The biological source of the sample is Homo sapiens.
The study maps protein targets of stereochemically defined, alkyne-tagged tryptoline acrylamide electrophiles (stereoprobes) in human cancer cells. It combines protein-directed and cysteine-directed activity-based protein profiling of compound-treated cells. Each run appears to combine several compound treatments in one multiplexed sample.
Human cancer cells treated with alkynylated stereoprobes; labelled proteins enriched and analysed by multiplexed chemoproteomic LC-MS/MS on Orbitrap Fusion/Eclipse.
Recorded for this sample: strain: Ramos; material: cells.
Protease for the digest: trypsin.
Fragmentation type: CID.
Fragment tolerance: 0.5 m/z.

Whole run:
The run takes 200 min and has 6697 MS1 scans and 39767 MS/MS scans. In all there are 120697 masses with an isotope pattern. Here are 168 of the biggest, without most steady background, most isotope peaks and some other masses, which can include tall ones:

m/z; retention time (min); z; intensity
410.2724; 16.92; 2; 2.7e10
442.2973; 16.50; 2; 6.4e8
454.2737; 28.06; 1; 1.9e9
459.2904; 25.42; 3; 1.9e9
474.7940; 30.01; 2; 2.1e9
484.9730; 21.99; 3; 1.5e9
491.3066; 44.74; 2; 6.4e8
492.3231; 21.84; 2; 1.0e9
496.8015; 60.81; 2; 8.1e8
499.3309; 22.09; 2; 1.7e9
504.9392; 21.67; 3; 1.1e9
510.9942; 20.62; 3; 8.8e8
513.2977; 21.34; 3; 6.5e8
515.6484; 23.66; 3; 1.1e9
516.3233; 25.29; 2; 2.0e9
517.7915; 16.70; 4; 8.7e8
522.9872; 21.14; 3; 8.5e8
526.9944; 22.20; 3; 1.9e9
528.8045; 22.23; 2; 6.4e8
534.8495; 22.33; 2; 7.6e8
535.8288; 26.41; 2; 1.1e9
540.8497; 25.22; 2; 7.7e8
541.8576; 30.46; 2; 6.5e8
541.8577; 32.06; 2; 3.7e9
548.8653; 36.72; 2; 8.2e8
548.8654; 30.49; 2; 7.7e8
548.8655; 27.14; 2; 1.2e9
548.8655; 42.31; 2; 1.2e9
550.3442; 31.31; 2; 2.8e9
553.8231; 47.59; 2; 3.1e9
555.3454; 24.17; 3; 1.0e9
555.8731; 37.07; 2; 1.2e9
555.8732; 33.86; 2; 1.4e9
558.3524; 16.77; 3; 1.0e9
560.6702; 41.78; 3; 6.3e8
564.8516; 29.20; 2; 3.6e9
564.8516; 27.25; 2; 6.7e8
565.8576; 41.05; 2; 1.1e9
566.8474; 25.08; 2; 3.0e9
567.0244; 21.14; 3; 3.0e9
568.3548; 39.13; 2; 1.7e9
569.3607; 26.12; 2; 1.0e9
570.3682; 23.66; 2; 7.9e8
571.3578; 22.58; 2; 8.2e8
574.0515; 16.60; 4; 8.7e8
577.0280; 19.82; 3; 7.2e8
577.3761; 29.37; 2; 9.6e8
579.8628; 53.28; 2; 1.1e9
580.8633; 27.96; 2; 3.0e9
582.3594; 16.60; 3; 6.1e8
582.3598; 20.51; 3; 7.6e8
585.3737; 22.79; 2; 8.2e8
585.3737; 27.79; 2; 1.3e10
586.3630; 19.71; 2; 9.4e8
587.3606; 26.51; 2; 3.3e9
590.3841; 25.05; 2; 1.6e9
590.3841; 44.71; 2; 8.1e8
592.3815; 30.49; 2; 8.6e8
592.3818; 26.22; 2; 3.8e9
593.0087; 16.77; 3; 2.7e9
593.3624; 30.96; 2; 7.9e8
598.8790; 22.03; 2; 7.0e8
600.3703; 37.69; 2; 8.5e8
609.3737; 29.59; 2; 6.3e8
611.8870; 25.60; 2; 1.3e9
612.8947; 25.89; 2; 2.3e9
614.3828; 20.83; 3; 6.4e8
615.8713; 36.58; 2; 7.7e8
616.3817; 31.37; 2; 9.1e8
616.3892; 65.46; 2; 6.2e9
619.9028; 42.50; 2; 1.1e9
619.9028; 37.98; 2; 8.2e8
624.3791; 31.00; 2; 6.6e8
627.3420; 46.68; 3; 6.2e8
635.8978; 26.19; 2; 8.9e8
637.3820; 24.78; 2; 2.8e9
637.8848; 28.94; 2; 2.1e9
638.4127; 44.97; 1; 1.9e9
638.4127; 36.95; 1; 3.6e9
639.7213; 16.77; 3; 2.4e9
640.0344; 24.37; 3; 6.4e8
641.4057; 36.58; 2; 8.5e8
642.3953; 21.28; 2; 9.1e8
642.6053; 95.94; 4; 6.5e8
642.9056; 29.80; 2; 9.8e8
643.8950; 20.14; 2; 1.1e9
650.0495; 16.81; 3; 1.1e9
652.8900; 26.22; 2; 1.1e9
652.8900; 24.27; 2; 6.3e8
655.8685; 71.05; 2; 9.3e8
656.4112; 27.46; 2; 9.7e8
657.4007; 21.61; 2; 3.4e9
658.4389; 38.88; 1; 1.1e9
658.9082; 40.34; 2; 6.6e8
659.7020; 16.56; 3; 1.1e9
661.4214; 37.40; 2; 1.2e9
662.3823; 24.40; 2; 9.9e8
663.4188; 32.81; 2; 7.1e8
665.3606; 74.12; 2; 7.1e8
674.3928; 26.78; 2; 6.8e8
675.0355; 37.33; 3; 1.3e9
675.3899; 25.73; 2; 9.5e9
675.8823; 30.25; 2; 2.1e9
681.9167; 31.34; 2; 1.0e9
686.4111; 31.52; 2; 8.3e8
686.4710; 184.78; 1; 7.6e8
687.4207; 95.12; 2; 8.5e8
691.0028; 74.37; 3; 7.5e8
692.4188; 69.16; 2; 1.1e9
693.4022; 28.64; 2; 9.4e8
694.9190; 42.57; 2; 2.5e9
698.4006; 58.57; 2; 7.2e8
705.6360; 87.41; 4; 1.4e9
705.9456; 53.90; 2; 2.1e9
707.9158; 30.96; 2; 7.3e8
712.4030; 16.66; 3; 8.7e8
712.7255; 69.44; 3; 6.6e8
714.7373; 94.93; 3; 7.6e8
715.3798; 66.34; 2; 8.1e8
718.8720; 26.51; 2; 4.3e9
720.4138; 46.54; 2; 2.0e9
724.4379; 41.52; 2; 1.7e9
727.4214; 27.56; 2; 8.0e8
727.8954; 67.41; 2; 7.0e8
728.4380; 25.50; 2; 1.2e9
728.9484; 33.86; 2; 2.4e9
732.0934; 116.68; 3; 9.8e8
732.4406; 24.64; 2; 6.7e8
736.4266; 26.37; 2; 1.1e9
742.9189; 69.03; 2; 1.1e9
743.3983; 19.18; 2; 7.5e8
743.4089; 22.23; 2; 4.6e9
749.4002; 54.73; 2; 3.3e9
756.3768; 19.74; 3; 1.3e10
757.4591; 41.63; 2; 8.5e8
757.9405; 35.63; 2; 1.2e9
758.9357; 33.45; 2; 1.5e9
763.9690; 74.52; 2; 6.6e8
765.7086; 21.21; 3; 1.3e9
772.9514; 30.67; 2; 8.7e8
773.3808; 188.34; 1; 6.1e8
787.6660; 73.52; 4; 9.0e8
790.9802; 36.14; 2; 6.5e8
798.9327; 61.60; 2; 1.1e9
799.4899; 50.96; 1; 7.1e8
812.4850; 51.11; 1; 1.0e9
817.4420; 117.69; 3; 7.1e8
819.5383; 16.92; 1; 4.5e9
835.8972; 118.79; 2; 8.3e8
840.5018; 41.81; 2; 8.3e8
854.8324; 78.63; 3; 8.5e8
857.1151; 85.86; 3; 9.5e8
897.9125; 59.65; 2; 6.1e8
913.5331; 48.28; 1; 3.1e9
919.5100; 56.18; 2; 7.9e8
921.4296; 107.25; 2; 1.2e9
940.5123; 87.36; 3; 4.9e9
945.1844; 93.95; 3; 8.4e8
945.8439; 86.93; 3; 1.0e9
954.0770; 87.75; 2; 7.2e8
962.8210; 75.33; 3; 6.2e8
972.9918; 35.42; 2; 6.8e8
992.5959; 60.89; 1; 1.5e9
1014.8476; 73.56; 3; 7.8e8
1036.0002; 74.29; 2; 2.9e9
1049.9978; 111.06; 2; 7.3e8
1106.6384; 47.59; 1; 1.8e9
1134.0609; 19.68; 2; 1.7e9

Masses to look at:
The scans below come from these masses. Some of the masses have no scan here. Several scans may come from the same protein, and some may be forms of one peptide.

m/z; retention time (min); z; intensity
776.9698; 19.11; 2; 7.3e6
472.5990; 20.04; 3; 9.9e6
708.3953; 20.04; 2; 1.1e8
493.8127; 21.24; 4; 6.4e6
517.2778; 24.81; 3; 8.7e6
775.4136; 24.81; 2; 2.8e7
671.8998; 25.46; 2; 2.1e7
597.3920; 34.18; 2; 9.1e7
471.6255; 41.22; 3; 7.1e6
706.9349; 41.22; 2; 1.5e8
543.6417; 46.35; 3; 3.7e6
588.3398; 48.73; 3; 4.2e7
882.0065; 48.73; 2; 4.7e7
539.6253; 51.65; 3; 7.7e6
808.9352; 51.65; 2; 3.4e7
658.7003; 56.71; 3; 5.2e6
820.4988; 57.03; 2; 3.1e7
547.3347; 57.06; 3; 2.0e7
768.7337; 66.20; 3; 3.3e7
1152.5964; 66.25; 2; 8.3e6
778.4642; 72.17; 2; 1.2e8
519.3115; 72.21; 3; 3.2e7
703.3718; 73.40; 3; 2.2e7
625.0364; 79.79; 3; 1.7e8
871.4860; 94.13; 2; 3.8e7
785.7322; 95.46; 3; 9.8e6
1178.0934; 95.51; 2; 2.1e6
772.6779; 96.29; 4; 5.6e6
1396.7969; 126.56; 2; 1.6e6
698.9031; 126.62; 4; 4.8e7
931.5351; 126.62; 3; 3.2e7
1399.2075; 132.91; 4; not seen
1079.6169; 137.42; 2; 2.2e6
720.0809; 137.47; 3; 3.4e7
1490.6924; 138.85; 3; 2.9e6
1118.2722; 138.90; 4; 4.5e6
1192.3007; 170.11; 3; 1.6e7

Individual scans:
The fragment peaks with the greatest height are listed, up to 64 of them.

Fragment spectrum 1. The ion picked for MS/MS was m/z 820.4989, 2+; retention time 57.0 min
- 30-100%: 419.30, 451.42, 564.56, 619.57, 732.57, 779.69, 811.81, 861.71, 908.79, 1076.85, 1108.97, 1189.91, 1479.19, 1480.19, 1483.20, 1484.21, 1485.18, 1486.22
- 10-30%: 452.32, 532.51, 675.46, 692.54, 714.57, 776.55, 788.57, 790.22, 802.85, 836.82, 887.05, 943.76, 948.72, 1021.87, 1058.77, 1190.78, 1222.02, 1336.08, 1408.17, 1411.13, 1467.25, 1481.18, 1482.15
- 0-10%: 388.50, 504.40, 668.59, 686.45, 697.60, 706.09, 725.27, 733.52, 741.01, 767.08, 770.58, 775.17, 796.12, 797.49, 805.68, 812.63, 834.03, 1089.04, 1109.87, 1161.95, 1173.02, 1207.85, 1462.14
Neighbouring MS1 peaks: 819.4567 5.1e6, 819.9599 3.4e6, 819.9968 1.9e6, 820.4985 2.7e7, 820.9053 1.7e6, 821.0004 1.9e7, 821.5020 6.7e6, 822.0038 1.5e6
Annotated peaks: 451.42 = y1 +K[TMTpro]; 564.56 = y2 +I; 692.54 = y3 +Q; 779.69 = y4 +S; 908.79 = y5 +E; 1021.87 = y6 +L; 1108.97 = y7 +S; 1222.02 = y8 +L; 419.30 = b1 +[TMTpro]-N; 532.51 = b2 +L; 619.57 = b3 +S; 732.57 = b4 +L; 861.71 = b5 +E; 948.72 = b6 +S; 1076.85 = b7 +Q; 1189.91 = b8 +I; 714.57 = b4-H2O; 1058.77 = b7-H2O; 1173.02 = b8-NH3; 504.40 = a2; 811.81 = precursor-H2O++; 452.32 = y1 isotope; 733.52 = b4 isotope; 1109.87 = y7 isotope; 1190.78 = b8 isotope
Assignment: [TMTpro]-NLSLESQIK[TMTpro]
Match confidence: 99%
Not ruled out: n/a

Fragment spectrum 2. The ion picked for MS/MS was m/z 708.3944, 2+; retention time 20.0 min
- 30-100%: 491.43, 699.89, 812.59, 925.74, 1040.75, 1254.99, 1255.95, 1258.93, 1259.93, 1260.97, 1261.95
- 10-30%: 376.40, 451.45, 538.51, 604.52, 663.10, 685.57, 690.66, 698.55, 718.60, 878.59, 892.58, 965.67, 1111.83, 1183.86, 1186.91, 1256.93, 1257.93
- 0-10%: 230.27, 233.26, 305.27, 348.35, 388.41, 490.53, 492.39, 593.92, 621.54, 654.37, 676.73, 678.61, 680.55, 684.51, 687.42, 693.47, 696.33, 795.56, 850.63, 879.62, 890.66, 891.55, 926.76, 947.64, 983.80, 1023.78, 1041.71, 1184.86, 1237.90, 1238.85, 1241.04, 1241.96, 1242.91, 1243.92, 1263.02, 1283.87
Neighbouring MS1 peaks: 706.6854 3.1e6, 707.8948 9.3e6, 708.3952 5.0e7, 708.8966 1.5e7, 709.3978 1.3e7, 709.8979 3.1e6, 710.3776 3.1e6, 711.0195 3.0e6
Annotated peaks: 451.45 = y1 +K[TMTpro]; 538.51 = y2 +S; 698.55 = y3 +C[Carbamidomethyl]; 812.59 = y4 +N; 925.74 = y5 +L; 1040.75 = y6 +D; 376.40 = b1 +[TMTpro]-A; 491.43 = b2 +D; 604.52 = b3 +L; 718.60 = b4 +N; 878.59 = b5 +C[Carbamidomethyl]; 965.67 = b6 +S; 680.55 = y3-H2O; 795.56 = y4-NH3; 947.64 = b6-H2O; 348.35 = a1; 850.63 = a5; 492.39 = b2 isotope; 879.62 = b5 isotope; 926.76 = y5 isotope; 1041.71 = y6 isotope
Assignment: [TMTpro]-ADLNC[Carbamidomethyl]SK[TMTpro]
Match confidence: 99%
Not ruled out: n/a

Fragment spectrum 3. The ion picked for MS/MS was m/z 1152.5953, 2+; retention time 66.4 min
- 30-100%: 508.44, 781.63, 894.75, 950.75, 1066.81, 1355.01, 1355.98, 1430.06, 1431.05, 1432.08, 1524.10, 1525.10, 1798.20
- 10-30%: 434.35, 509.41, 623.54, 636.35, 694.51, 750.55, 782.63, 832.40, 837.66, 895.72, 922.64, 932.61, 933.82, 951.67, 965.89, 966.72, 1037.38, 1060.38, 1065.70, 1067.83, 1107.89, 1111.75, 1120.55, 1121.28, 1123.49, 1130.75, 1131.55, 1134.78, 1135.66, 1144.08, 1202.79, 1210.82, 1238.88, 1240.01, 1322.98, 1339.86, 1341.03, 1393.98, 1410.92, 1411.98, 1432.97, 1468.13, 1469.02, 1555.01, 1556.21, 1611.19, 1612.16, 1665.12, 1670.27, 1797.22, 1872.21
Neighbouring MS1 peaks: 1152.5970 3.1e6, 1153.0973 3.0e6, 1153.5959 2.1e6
Annotated peaks: 508.44 = y2 +GK[TMTpro]; 623.54 = y3 +D; 694.51 = y4 +A; 781.63 = y5 +S; 894.75 = y6 +L; 965.89 = y7 +A; 1066.81 = y8 +T; 1355.01 = y10 +C[Carbamidomethyl]Q; 1468.13 = y11 +I; 1555.01 = y12 +S; 434.35 = b1 +[TMTpro]-E; 636.35 = b3 +AM; 750.55 = b4 +N; 837.66 = b5 +S; 950.75 = b6 +I; 1238.88 = b8 +C[Carbamidomethyl]Q; 1339.86 = b9 +T; 1410.92 = b10 +A; 1524.10 = b11 +L; 1611.19 = b12 +S; 1797.22 = b14 +AD; 932.61 = b6-H2O; 1322.98 = b9-NH3; 1393.98 = b10-NH3; 1665.12 = b13-NH3; 922.64 = a6; 1210.82 = a8; 1144.08 = precursor-H2O++; 509.41 = y2 isotope; 782.63 = y5 isotope; 895.72 = y6 isotope; 951.67 = b6 isotope; 966.72 = y7 isotope; 1067.83 = y8 isotope; 1240.01 = b8 isotope; 1355.98 = y10 isotope; 1411.98 = b10 isotope; 1556.21 = y12 isotope
Assignment: [TMTpro]-EAMNSIC[Carbamidomethyl]QTALSADGK[TMTpro]
Match confidence: 99%
Not ruled out: n/a

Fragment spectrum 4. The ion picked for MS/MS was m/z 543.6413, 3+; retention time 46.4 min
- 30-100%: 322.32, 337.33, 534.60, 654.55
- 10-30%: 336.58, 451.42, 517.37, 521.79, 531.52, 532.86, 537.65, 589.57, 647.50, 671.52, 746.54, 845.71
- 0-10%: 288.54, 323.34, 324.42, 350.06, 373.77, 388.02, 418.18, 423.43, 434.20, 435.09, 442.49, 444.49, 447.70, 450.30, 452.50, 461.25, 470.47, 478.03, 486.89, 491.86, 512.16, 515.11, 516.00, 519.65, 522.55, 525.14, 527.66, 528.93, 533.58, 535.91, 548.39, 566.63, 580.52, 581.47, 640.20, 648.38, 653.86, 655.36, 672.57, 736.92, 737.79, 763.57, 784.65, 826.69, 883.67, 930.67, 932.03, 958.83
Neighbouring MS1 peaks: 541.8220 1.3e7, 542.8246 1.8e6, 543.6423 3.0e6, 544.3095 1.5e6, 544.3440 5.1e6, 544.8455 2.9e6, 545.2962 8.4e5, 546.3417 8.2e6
Annotated peaks: 322.32 = y2 +FR; 534.60 = y4 +PD; 671.52 = y5 +H; 336.58 = y5++; 784.65 = y6 +I; 883.67 = y7 +V; 442.49 = y7++; 647.50 = b3 +[TMTpro]-ENV; 746.54 = b4 +V; 845.71 = b5 +V; 423.43 = b5++; 958.83 = b6 +I; 654.55 = b9++ +HPD; 517.37 = y4-NH3; 589.57 = y10-H2O++; 531.52 = b2-NH3; 648.38 = b3 isotope; 672.57 = y5 isotope
Assignment: [TMTpro]-ENVVVIHPDFR
Match confidence: 99%
Not ruled out: n/a

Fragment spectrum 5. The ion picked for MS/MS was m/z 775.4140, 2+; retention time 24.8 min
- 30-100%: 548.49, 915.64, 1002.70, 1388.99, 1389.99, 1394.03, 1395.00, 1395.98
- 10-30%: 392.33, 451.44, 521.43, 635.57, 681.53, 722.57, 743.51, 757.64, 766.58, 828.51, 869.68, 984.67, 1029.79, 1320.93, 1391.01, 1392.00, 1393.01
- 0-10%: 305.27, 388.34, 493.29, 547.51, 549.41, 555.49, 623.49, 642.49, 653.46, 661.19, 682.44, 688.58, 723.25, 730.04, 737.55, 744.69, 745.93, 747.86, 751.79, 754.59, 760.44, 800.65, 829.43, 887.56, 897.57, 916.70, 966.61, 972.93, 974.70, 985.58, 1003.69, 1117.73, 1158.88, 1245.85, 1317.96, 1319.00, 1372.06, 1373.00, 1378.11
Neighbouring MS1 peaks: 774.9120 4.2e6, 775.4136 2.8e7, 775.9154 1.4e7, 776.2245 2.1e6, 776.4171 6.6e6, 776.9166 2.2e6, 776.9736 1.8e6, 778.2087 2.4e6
Annotated peaks: 451.44 = y1 +K[TMTpro]; 548.49 = y2 +P; 635.57 = y3 +S; 722.57 = y4 +S; 869.68 = y5 +F; 1029.79 = y6 +C[Carbamidomethyl]; 1158.88 = y7 +E; 392.33 = b1 +[TMTpro]-S; 521.43 = b2 +E; 681.53 = b3 +C[Carbamidomethyl]; 828.51 = b4 +F; 915.64 = b5 +S; 1002.70 = b6 +S; 897.57 = b5-H2O; 984.67 = b6-H2O; 653.46 = a3; 887.56 = a5; 766.58 = precursor-H2O++; 549.41 = y2 isotope; 682.44 = b3 isotope; 829.43 = b4 isotope; 916.70 = b5 isotope; 1003.69 = b6 isotope
Assignment: [TMTpro]-SEC[Carbamidomethyl]FSSPK[TMTpro]
Match confidence: 99%
Not ruled out: n/a

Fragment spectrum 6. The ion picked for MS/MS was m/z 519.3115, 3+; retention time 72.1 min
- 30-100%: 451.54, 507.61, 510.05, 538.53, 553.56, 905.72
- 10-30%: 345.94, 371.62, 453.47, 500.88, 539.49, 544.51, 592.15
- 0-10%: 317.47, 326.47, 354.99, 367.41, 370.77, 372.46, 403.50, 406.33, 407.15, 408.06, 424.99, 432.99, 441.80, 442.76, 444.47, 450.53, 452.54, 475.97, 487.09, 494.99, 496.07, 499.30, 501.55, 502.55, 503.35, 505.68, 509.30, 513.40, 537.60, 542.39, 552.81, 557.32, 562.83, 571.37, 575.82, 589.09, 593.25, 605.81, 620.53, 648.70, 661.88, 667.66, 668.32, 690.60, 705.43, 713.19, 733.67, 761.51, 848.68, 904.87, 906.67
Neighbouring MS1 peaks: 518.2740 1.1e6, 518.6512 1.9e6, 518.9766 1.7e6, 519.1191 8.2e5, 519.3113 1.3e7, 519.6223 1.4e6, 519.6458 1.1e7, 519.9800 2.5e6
Annotated peaks: 451.54 = y1 +K[TMTpro]; 538.53 = y2 +S; 354.99 = y4++ +GL; 620.53 = b3 +[TMTpro]-SLD; 733.67 = b4 +L; 848.68 = b5 +D; 905.72 = b6 +G; 453.47 = b6++; 510.05 = b7++ +L; 553.56 = b8++ +S; 345.94 = y4-H2O++; 500.88 = b7-H2O++; 544.51 = b8-H2O++; 452.54 = y1 isotope; 539.49 = y2 isotope; 906.67 = b6 isotope
Assignment: [TMTpro]-SLDLDGLSK[TMTpro]
Match confidence: 99%
Not ruled out: n/a

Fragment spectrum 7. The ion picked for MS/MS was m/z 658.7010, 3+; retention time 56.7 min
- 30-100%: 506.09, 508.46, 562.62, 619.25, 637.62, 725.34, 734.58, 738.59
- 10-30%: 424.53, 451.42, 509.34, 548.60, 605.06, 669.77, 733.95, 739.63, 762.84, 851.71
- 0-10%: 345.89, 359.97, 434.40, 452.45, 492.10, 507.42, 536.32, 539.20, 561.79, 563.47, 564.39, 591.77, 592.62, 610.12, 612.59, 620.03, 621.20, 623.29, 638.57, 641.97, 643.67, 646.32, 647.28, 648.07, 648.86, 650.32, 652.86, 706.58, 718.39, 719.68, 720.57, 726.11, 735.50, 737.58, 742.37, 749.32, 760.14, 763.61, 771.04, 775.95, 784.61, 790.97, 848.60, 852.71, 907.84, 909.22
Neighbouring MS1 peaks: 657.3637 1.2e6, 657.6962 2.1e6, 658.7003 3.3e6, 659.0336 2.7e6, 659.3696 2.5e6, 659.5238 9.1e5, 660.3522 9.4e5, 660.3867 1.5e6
Annotated peaks: 451.42 = y1 +K[TMTpro]; 508.46 = y2 +G; 637.62 = y3 +E; 738.59 = y4 +T; 851.71 = y5 +I; 771.04 = y10++; 424.53 = b4++; 506.09 = b5++ +Y; 562.62 = b6++ +L; 619.25 = b7++ +I; 669.77 = b8++ +T; 733.95 = b9++ +E; 762.84 = b10++ +G; 720.57 = y4-H2O; 652.86 = precursor-H2O+++; 452.45 = y1 isotope; 509.34 = y2 isotope; 638.57 = y3 isotope; 739.63 = y4 isotope; 852.71 = y5 isotope
Assignment: [TMTpro]-EFHEYLITEGK[TMTpro]
Match confidence: 99%
Not ruled out: n/a

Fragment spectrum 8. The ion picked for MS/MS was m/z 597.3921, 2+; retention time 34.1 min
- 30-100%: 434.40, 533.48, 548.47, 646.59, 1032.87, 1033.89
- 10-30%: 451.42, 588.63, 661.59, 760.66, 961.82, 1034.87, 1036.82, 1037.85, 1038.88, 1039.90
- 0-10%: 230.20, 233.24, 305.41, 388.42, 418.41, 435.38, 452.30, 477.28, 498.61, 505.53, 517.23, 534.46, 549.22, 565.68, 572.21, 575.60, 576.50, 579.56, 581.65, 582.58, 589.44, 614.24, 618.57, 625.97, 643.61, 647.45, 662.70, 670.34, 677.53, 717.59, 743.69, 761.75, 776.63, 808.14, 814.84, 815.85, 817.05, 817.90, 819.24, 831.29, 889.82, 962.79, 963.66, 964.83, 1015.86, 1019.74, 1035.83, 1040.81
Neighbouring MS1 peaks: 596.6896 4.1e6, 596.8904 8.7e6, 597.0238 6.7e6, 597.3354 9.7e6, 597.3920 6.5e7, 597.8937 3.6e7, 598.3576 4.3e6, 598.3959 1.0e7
Annotated peaks: none made
Assignment: none found

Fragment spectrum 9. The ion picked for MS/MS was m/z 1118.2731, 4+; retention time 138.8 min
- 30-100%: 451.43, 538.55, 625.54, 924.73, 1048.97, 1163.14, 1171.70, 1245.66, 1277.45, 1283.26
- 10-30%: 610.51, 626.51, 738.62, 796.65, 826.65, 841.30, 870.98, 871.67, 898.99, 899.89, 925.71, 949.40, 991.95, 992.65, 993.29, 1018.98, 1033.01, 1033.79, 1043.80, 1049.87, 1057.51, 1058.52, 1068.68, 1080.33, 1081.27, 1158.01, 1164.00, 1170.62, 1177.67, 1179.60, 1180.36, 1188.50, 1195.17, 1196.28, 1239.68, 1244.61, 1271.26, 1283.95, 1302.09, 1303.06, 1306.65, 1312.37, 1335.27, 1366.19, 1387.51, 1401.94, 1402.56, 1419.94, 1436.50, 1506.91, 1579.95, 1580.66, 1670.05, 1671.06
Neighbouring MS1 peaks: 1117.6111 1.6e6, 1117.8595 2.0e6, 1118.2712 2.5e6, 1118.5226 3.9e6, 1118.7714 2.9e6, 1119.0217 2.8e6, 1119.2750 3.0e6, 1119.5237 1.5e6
Annotated peaks: 451.43 = y1 +K[TMTpro]; 538.55 = y2 +S; 625.54 = y3 +S; 738.62 = y4 +I; 924.73 = y6 +GE; 841.30 = y14++; 992.65 = y17++ +SSE; 1057.51 = y18++ +E; 1188.50 = y20++ +DF; 1302.09 = y22++ +NL; 610.51 = b3 +[TMTpro]-TGF; 796.65 = b4 +W; 1506.91 = b10; 1170.62 = b17-H2O++; 626.51 = y3 isotope; 925.71 = y6 isotope
Assignment: [TMTpro]-TGFWDC[Carbamidomethyl]C[Carbamidomethyl]STSYAQNLDFESSEGNTIANSVGEISSK[TMTpro]
Match confidence: 99%
Not ruled out: n/a

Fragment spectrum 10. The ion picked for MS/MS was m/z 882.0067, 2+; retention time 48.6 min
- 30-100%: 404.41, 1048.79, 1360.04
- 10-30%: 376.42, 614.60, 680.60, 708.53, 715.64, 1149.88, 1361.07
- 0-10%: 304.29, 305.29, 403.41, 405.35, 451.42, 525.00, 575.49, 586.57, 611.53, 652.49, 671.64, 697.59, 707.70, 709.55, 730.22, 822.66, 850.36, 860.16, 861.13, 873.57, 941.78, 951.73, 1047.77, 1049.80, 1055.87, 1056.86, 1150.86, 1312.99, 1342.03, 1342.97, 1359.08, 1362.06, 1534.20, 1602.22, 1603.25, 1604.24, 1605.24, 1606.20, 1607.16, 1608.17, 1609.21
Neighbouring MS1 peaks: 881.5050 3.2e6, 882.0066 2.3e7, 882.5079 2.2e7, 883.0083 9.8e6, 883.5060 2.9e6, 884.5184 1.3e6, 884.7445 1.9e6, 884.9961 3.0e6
Annotated peaks: 451.42 = y1 +K[TMTpro]; 611.53 = y2 +C[Carbamidomethyl]; 708.53 = y3 +P; 822.66 = y4 +N; 1048.79 = y6 +PE; 525.00 = y6++; 1149.88 = y7 +T; 575.49 = y7++; 1360.04 = y9 +PI; 680.60 = y9++; 404.41 = b1 +[TMTpro]-V; 614.60 = b3 +PI; 715.64 = b4 +T; 941.78 = b6 +PE; 1055.87 = b7 +N; 1342.97 = y9-NH3; 671.64 = y9-H2O++; 376.42 = a1; 405.35 = b1 isotope; 709.55 = y3 isotope; 1049.80 = y6 isotope; 1056.86 = b7 isotope; 1150.86 = y7 isotope; 1361.07 = y9 isotope
Assignment: [TMTpro]-VPITPENPC[Carbamidomethyl]K[TMTpro]
Match confidence: 99%
Not ruled out: n/a

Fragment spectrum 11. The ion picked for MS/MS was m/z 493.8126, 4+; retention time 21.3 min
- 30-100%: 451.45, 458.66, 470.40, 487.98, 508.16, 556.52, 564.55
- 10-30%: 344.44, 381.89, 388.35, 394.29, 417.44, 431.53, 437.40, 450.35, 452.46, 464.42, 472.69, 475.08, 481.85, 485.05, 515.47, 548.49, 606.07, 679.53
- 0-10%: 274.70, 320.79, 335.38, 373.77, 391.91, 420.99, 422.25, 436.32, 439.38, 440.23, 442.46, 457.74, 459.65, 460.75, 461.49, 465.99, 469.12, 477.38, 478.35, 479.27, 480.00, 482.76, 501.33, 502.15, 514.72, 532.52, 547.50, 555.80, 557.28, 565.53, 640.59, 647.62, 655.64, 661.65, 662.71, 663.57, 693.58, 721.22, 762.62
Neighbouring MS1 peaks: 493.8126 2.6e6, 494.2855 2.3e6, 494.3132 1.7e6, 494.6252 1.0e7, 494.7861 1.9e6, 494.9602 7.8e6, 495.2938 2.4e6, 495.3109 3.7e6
Annotated peaks: 451.45 = y1 +K[TMTpro]; 564.55 = y2 +L; 556.52 = y4++ +DK[TMTpro]; 606.07 = y5++ +V; 663.57 = y6++ +D; 532.52 = b2 +VK[TMTpro]; 381.89 = b4++ +DD; 431.53 = b5++ +V; 470.40 = b7+++ +DK[TMTpro]; 508.16 = b8+++ +L; 452.46 = y1 isotope; 565.53 = y2 isotope
Assignment: VK[TMTpro]DDVDK[TMTpro]LK[TMTpro]
Match confidence: 95%
Not ruled out: n/a

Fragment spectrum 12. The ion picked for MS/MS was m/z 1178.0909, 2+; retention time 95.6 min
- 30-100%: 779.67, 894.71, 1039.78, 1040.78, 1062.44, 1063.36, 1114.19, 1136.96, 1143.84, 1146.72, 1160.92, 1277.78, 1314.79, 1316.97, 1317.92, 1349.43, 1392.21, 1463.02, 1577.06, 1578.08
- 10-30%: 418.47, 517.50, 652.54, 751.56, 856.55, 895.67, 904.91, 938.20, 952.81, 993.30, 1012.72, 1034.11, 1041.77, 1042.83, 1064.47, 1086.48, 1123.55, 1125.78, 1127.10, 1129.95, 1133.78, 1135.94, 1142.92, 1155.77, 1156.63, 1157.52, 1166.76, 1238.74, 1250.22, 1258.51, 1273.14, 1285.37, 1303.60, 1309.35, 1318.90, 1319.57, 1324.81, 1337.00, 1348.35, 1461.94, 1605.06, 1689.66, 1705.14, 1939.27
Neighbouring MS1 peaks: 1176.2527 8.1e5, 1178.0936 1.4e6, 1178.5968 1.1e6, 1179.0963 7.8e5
Annotated peaks: 652.54 = y3 +SNK[TMTpro]; 751.56 = y4 +V; 952.81 = y6 +SN; 1039.78 = y7 +S; 1314.79 = y9 +C[Carbamidomethyl]D; 1461.94 = y10 +F; 1577.06 = y11 +D; 418.47 = b1 +[TMTpro]-L; 517.50 = b2 +V; 779.67 = b4 +FD; 894.71 = b5 +D; 1041.77 = b6 +F; 895.67 = b5 isotope; 1040.78 = y7 isotope; 1042.83 = b6 isotope; 1578.08 = y11 isotope
Assignment: [TMTpro]-LVFDDFC[Carbamidomethyl]DSSNVSNK[TMTpro]
Match confidence: 99%
Not ruled out: n/a

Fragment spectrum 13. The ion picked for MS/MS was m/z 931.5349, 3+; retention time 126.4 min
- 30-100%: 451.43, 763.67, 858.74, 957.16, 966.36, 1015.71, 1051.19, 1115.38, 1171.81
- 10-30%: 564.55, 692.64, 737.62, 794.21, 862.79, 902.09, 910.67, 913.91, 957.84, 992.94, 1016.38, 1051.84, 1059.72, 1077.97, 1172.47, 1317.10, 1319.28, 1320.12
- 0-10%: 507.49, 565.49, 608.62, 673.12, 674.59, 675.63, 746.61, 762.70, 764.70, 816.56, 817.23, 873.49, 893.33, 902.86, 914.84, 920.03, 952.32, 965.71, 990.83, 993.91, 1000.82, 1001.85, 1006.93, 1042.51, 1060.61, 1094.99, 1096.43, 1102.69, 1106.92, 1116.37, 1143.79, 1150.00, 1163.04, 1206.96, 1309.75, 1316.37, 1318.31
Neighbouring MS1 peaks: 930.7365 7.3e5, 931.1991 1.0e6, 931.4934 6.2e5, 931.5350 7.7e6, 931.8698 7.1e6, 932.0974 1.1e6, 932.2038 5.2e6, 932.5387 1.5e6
Annotated peaks: 451.43 = y1 +K[TMTpro]; 564.55 = y2 +L; 692.64 = y3 +Q; 763.67 = y4 +A; 862.79 = y5 +V; 990.83 = y6 +Q; 1206.96 = y8 +ES; 1143.79 = y14++; 507.49 = b2 +[TMTpro]-SD; 1102.69 = b4 +K[TMTpro]Y; 608.62 = b5++ +I; 673.12 = b6++ +E; 737.62 = b7++ +E; 794.21 = b8++ +L; 858.74 = b9++ +E; 902.09 = b10++ +S; 966.36 = b11++ +Q; 1015.71 = b12++ +V; 1051.19 = b13++ +A; 1115.38 = b14++ +Q; 1171.81 = b15++ +L; 674.59 = y3-H2O; 675.63 = y3-NH3; 746.61 = y4-NH3; 1059.72 = y7-H2O; 893.33 = b10-H2O++; 957.16 = b11-H2O++; 565.49 = y2 isotope; 764.70 = y4 isotope; 1060.61 = y7-H2O isotope
Assignment: [TMTpro]-SDK[TMTpro]YIEELESQVAQLK[TMTpro]
Match confidence: 99%
Not ruled out: n/a

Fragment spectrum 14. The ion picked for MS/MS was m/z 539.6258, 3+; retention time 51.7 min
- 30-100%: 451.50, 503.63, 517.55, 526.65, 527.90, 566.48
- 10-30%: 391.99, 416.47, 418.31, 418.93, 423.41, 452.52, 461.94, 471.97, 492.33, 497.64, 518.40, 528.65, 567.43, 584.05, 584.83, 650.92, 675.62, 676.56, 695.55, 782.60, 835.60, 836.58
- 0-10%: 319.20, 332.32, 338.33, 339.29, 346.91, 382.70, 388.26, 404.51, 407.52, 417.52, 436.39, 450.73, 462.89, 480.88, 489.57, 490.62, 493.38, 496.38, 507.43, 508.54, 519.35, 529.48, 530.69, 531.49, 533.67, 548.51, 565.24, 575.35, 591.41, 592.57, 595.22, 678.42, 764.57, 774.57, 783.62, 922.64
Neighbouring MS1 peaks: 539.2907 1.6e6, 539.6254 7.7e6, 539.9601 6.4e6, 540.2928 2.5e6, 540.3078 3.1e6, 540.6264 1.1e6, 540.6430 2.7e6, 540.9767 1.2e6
Annotated peaks: 451.50 = y1 +K[TMTpro]; 566.48 = y2 +D; 695.55 = y3 +E; 782.60 = y4 +S; 391.99 = y4++; 471.97 = y5++ +C[Carbamidomethyl]; 489.57 = b2 +[TMTpro]-AL; 675.62 = b3 +W; 835.60 = b4 +C[Carbamidomethyl]; 418.31 = b4++; 922.64 = b5 +S; 461.94 = b5++; 526.65 = b6++ +E; 584.05 = b7++ +D; 548.51 = y2-H2O; 764.57 = y4-H2O; 517.55 = b6-H2O++; 452.52 = y1 isotope; 490.62 = b2 isotope; 567.43 = y2 isotope; 676.56 = b3 isotope; 783.62 = y4 isotope; 836.58 = b4 isotope
Assignment: [TMTpro]-ALWC[Carbamidomethyl]SEDK[TMTpro]
Match confidence: 99%
Not ruled out: n/a

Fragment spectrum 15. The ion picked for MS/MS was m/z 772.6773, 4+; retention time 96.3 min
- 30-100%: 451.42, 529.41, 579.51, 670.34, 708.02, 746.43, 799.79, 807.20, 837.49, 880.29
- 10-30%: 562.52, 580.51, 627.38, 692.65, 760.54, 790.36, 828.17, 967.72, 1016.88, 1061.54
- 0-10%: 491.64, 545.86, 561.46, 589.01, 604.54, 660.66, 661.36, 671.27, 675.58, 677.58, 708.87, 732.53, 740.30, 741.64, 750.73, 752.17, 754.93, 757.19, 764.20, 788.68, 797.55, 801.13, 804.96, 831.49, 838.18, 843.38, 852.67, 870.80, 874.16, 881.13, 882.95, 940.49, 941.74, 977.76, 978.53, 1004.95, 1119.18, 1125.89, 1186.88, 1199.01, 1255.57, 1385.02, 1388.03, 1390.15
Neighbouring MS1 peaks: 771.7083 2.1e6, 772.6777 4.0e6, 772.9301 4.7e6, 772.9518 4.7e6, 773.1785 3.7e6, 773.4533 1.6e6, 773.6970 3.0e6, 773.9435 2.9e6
Annotated peaks: 451.42 = y1 +K[TMTpro]; 579.51 = y2 +Q; 692.65 = y3 +L; 852.67 = y4 +C[Carbamidomethyl]; 967.72 = y5 +D; 660.66 = b3 +[TMTpro]-LEL; 589.01 = b9+++; 627.38 = b10+++ +D; 1004.95 = b11++ +E; 670.34 = b11+++; 1061.54 = b12++ +I; 708.02 = b12+++; 746.43 = b13+++ +D; 1199.01 = b14++ +C[Carbamidomethyl]; 799.79 = b14+++; 1255.57 = b15++ +L; 837.49 = b15+++; 880.29 = b16+++ +Q; 561.46 = y2-H2O; 562.52 = y2-NH3; 675.58 = y3-NH3; 529.41 = b2-H2O; 580.51 = y2 isotope
Assignment: [TMTpro]-LELLHK[TMTpro]EYEDEIDC[Carbamidomethyl]LQK[TMTpro]
Match confidence: 99%
Not ruled out: n/a

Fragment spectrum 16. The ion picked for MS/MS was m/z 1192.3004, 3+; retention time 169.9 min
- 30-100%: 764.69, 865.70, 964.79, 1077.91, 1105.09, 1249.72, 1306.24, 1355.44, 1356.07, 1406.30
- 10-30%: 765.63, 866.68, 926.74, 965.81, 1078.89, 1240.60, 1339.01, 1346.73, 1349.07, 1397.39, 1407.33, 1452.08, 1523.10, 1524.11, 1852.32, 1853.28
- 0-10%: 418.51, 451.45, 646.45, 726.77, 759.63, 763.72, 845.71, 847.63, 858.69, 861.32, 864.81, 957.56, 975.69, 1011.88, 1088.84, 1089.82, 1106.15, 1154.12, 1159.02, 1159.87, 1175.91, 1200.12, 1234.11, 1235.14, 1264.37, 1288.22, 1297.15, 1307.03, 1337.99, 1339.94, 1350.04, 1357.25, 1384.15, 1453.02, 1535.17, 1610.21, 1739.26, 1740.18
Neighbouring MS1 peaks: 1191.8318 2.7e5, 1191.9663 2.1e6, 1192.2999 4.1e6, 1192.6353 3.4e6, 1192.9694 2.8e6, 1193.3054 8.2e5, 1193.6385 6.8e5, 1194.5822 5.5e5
Annotated peaks: 451.45 = y1 +K[TMTpro]; 764.69 = y4 +PSE; 865.70 = y5 +T; 964.79 = y6 +V; 1077.91 = y7 +I; 1349.07 = y10 +DGV; 1535.17 = y11 +W; 1523.10 = y26++; 418.51 = b1 +[TMTpro]-I; 1089.82 = b8; 1453.02 = b11 +SYL; 1249.72 = b21++; 1306.24 = b22++ +I; 1356.07 = b23++ +V; 1406.30 = b24++ +T; 847.63 = y5-H2O; 1105.09 = b18-H2O++; 1397.39 = b24-H2O++; 765.63 = y4 isotope; 866.68 = y5 isotope; 965.81 = y6 isotope; 1078.89 = y7 isotope; 1350.04 = y10 isotope
Assignment: [TMTpro]-ILGQ[Deamidated]EGDASYLASEISTWDGVIVTPSEK[TMTpro]
Match confidence: 30%
Not ruled out: [TMTpro]-ILGQEGDASYLASEISTWDGVIVTPSEK[TMTpro] selected as M+1, probability 10%

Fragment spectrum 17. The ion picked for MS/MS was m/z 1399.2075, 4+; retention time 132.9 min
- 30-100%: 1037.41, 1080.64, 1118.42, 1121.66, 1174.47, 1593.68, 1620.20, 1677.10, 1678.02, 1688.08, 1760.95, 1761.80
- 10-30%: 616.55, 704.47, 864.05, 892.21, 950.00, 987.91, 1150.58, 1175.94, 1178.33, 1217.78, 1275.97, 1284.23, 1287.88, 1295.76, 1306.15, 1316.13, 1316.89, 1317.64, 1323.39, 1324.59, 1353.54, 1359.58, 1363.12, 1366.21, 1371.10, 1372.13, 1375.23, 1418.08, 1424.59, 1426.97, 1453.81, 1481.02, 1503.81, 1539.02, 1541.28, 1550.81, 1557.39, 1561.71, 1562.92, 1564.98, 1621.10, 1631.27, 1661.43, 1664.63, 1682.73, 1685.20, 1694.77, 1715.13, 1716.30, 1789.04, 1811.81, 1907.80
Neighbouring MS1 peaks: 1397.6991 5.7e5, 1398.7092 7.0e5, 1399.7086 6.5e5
Annotated peaks: 616.55 = y5; 1217.78 = y10; 1037.41 = y18++; 1316.89 = y23++; 704.47 = b7++; 1682.73 = b9 +DC[Carbamidomethyl]; 1481.02 = b17++; 1620.20 = b19++ +YD; 1150.58 = b21+++ +LP
Assignment: [TMTpro]-EWGNK[TMTpro]PSDC[Carbamidomethyl]VPYK[TMTpro]DEELYDLPAPC[Carbamidomethyl]TPLSLSC[Carbamidomethyl]LQLSTPENR selected as M+2
Match confidence: 15%
Not ruled out: [TMTpro]-EWGN[Deamidated]K[TMTpro]PSDC[Carbamidomethyl]VPYK[TMTpro]DEELYDLPAPC[Carbamidomethyl]TPLSLSC[Carbamidomethyl]LQLSTPENR selected as M+1, probability 10%

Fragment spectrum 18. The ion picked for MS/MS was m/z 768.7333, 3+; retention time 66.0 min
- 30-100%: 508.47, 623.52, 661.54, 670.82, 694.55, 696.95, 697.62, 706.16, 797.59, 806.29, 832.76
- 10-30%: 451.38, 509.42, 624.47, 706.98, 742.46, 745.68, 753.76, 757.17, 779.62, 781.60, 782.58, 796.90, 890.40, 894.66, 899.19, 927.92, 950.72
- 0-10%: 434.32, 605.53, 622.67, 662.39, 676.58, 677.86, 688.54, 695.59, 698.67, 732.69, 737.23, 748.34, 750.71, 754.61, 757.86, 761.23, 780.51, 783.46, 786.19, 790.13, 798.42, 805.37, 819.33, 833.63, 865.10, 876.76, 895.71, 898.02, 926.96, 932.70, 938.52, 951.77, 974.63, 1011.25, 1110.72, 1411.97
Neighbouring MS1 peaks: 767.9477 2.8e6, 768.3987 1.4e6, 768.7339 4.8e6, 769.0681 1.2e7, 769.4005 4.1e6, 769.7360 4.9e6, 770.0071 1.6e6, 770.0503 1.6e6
The same neutral mass as scan 3, at another charge and at about the same time. The peaks in common include scan 3's b1, b6, y2, y3, y4, y5 and y6.
Annotated peaks: 451.38 = y1 +K[TMTpro]; 508.47 = y2 +G; 623.52 = y3 +D; 694.55 = y4 +A; 781.60 = y5 +S; 894.66 = y6 +L; 434.32 = b1 +[TMTpro]-E; 950.72 = b6; 1110.72 = b7 +C[Carbamidomethyl]; 706.16 = b10++ +QTA; 806.29 = b12++ +LS; 899.19 = b14++ +AD; 605.53 = y3-H2O; 676.58 = y4-H2O; 932.70 = b6-H2O; 661.54 = b9-H2O++; 696.95 = b10-H2O++; 753.76 = b11-H2O++; 832.76 = b13-H2O++; 509.42 = y2 isotope; 624.47 = y3 isotope; 695.59 = y4 isotope; 782.58 = y5 isotope; 895.71 = y6 isotope; 951.77 = b6 isotope
Assignment: [TMTpro]-EAMNSIC[Carbamidomethyl]QTALSADGK[TMTpro]
Match confidence: 99%
Not ruled out: n/a

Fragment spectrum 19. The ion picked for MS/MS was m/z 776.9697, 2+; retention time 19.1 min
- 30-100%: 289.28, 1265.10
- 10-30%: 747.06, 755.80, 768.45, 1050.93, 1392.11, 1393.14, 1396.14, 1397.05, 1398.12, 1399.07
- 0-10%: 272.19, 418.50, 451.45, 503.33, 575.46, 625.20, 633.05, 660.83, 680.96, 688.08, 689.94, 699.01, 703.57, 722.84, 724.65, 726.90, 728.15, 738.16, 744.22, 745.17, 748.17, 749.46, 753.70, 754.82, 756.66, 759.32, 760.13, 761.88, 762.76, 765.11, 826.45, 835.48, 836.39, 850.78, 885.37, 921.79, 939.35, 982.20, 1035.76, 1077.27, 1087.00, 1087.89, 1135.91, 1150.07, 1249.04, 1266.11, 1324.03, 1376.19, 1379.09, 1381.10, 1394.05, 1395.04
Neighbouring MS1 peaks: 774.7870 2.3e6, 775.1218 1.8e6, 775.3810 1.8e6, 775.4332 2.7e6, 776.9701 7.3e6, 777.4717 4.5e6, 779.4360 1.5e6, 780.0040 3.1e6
Annotated peaks: 289.28 = y2 +NR; 503.33 = y4 +VD; 703.57 = y6 +AE; 1135.91 = y7 +K[TMTpro]; 418.50 = b1 +[TMTpro]-L; 850.78 = b2 +K[TMTpro]; 921.79 = b3 +A; 1050.93 = b4 +E; 1150.07 = b5 +V; 1265.10 = b6 +D; 1379.09 = b7 +N; 272.19 = y2-NH3; 768.45 = precursor-H2O++; 1266.11 = b6 isotope
Assignment: [TMTpro]-LK[TMTpro]AEVDNR
Match confidence: 99%
Not ruled out: n/a

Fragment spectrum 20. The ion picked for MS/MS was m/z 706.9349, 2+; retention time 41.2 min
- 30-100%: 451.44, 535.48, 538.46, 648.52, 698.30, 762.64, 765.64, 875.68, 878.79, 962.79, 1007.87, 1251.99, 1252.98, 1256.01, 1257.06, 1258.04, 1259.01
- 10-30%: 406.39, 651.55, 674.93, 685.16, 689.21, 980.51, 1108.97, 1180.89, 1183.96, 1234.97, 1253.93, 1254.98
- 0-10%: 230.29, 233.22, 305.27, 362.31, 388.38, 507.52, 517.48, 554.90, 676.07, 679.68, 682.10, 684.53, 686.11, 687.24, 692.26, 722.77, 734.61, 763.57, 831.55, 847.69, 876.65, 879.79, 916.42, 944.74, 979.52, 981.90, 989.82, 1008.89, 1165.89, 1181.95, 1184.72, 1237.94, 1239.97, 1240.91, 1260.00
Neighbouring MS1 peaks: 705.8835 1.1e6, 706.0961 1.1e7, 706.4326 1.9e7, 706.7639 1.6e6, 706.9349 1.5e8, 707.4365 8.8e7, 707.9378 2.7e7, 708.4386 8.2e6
Annotated peaks: 451.44 = y1 +K[TMTpro]; 538.46 = y2 +S; 651.55 = y3 +L; 765.64 = y4 +N; 878.79 = y5 +L; 1007.87 = y6 +E; 406.39 = b1 +[TMTpro]-T; 535.48 = b2 +E; 648.52 = b3 +L; 762.64 = b4 +N; 875.68 = b5 +L; 962.79 = b6 +S; 989.82 = y6-H2O; 517.48 = b2-H2O; 944.74 = b6-H2O; 507.52 = a2; 734.61 = a4; 847.69 = a5; 698.30 = precursor-H2O++; 763.57 = b4 isotope; 876.65 = b5 isotope; 879.79 = y5 isotope; 1008.89 = y6 isotope
Assignment: [TMTpro]-TELNLSK[TMTpro]
Match confidence: 99%
Not ruled out: n/a

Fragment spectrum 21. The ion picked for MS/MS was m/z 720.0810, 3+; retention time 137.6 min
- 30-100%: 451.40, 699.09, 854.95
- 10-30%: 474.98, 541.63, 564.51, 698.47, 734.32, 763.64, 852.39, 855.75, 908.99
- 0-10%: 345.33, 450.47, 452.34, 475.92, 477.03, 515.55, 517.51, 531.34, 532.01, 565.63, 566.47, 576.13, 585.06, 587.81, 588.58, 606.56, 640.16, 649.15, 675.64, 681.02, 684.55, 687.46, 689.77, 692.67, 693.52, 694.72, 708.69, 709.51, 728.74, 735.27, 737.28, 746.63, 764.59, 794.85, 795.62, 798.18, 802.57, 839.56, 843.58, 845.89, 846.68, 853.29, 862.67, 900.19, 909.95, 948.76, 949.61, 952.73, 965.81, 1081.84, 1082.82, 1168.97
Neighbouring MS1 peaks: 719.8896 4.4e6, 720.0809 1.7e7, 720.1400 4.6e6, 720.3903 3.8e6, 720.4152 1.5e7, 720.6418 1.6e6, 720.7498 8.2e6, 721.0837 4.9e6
Against scan 13, the neutral mass is about 634.36 Da lighter. Recurring here: that scan's y1, y2, y3 and y4. Moved by the same mass, divided by the ion's charge: scan 13's b9++ to 541.63 (b6++ here), b10++ to 585.06 (b7++ here), b11++ to 649.15 (b8++ here), b12++ to 698.47 (b9++ here), b13++ to 734.32 (b10++ here).
Annotated peaks: 451.40 = y1 +K[TMTpro]; 564.51 = y2 +L; 692.67 = y3 +Q; 763.64 = y4 +A; 839.56 = b4; 952.73 = b5 +L; 1081.84 = b6 +E; 541.63 = b6++; 585.06 = b7++ +S; 649.15 = b8++ +Q; 698.47 = b9++ +V; 734.32 = b10++ +A; 798.18 = b11++ +Q; 854.95 = b12++ +L; 746.63 = y4-NH3; 452.34 = y1 isotope; 565.63 = y2 isotope; 693.52 = y3 isotope; 764.59 = y4 isotope; 1082.82 = b6 isotope
Assignment: [TMTpro]-YIEELESQVAQLK[TMTpro]
Match confidence: 99%
Not ruled out: n/a

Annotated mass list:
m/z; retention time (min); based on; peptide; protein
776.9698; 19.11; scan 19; [TMTpro]-LK[TMTpro]AEVDNR; OBI1
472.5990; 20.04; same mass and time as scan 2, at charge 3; [TMTpro]-ADLNC[Carbamidomethyl]SK[TMTpro]; OBI1
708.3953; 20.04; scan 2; [TMTpro]-ADLNC[Carbamidomethyl]SK[TMTpro]; OBI1
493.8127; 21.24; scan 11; VK[TMTpro]DDVDK[TMTpro]LK[TMTpro]; OBI1
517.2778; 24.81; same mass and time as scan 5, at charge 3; [TMTpro]-SEC[Carbamidomethyl]FSSPK[TMTpro]; OBI1
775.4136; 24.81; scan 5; [TMTpro]-SEC[Carbamidomethyl]FSSPK[TMTpro]; OBI1
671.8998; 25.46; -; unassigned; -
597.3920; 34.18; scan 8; unassigned; -
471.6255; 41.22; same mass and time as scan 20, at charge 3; [TMTpro]-TELNLSK[TMTpro]; OBI1
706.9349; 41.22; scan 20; [TMTpro]-TELNLSK[TMTpro]; OBI1
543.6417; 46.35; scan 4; [TMTpro]-ENVVVIHPDFR; VWA8
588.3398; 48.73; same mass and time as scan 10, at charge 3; [TMTpro]-VPITPENPC[Carbamidomethyl]K[TMTpro]; OBI1
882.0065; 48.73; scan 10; [TMTpro]-VPITPENPC[Carbamidomethyl]K[TMTpro]; OBI1
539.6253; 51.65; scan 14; [TMTpro]-ALWC[Carbamidomethyl]SEDK[TMTpro]; STRAP
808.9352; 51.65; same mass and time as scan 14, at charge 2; [TMTpro]-ALWC[Carbamidomethyl]SEDK[TMTpro]; STRAP
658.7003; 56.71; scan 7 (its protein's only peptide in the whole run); [TMTpro]-EFHEYLITEGK[TMTpro]; TRIT1 (rests on one peptide)
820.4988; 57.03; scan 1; [TMTpro]-NLSLESQIK[TMTpro]; OBI1
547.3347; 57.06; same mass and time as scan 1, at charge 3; [TMTpro]-NLSLESQIK[TMTpro]; OBI1
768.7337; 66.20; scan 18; [TMTpro]-EAMNSIC[Carbamidomethyl]QTALSADGK[TMTpro]; OBI1
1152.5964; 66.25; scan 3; [TMTpro]-EAMNSIC[Carbamidomethyl]QTALSADGK[TMTpro]; OBI1
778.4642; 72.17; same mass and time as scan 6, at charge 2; [TMTpro]-SLDLDGLSK[TMTpro]; OBI1
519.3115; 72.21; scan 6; [TMTpro]-SLDLDGLSK[TMTpro]; OBI1
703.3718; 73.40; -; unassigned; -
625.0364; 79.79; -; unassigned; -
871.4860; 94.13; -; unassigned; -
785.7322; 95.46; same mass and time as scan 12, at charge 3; [TMTpro]-LVFDDFC[Carbamidomethyl]DSSNVSNK[TMTpro]; OBI1
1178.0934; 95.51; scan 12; [TMTpro]-LVFDDFC[Carbamidomethyl]DSSNVSNK[TMTpro]; OBI1
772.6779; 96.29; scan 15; [TMTpro]-LELLHK[TMTpro]EYEDEIDC[Carbamidomethyl]LQK[TMTpro]; OBI1
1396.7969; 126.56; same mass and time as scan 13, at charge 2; [TMTpro]-SDK[TMTpro]YIEELESQVAQLK[TMTpro]; OBI1
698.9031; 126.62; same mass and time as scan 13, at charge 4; [TMTpro]-SDK[TMTpro]YIEELESQVAQLK[TMTpro]; OBI1
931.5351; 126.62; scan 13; [TMTpro]-SDK[TMTpro]YIEELESQVAQLK[TMTpro]; OBI1
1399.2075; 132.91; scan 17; [TMTpro]-EWGNK[TMTpro]PSDC[Carbamidomethyl]VPYK[TMTpro]DEELYDLPAPC[Carbamidomethyl]TPLSLSC[Carbamidomethyl]LQLSTPENR selected as M+2 (only a guess); OBI1, if the peptide is right
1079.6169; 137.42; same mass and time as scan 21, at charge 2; [TMTpro]-YIEELESQVAQLK[TMTpro]; OBI1
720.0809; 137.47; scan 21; [TMTpro]-YIEELESQVAQLK[TMTpro]; OBI1
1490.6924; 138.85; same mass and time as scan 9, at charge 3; [TMTpro]-TGFWDC[Carbamidomethyl]C[Carbamidomethyl]STSYAQNLDFESSEGNTIANSVGEISSK[TMTpro]; OBI1
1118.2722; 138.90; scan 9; [TMTpro]-TGFWDC[Carbamidomethyl]C[Carbamidomethyl]STSYAQNLDFESSEGNTIANSVGEISSK[TMTpro]; OBI1
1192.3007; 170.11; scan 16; [TMTpro]-ILGQ[Deamidated]EGDASYLASEISTWDGVIVTPSEK[TMTpro] (only a guess); ILF2, if the peptide is right

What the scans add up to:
- Scans 1, 2, 3, 5, 6, 9, 10, 11, 12, 13, 15, 18, 19, 20 and 21: 14 peptides of ORC ubiquitin ligase 1 (OBI1, Q5W0B1). These scans cover residues 57-66, 92-108, 117-125, 174-182, 202-209, 243-258, 265-280, 334-340, 426-440, 456-498, 561-569 and 587-593 of its 726 residues. Scan 17 may belong here too.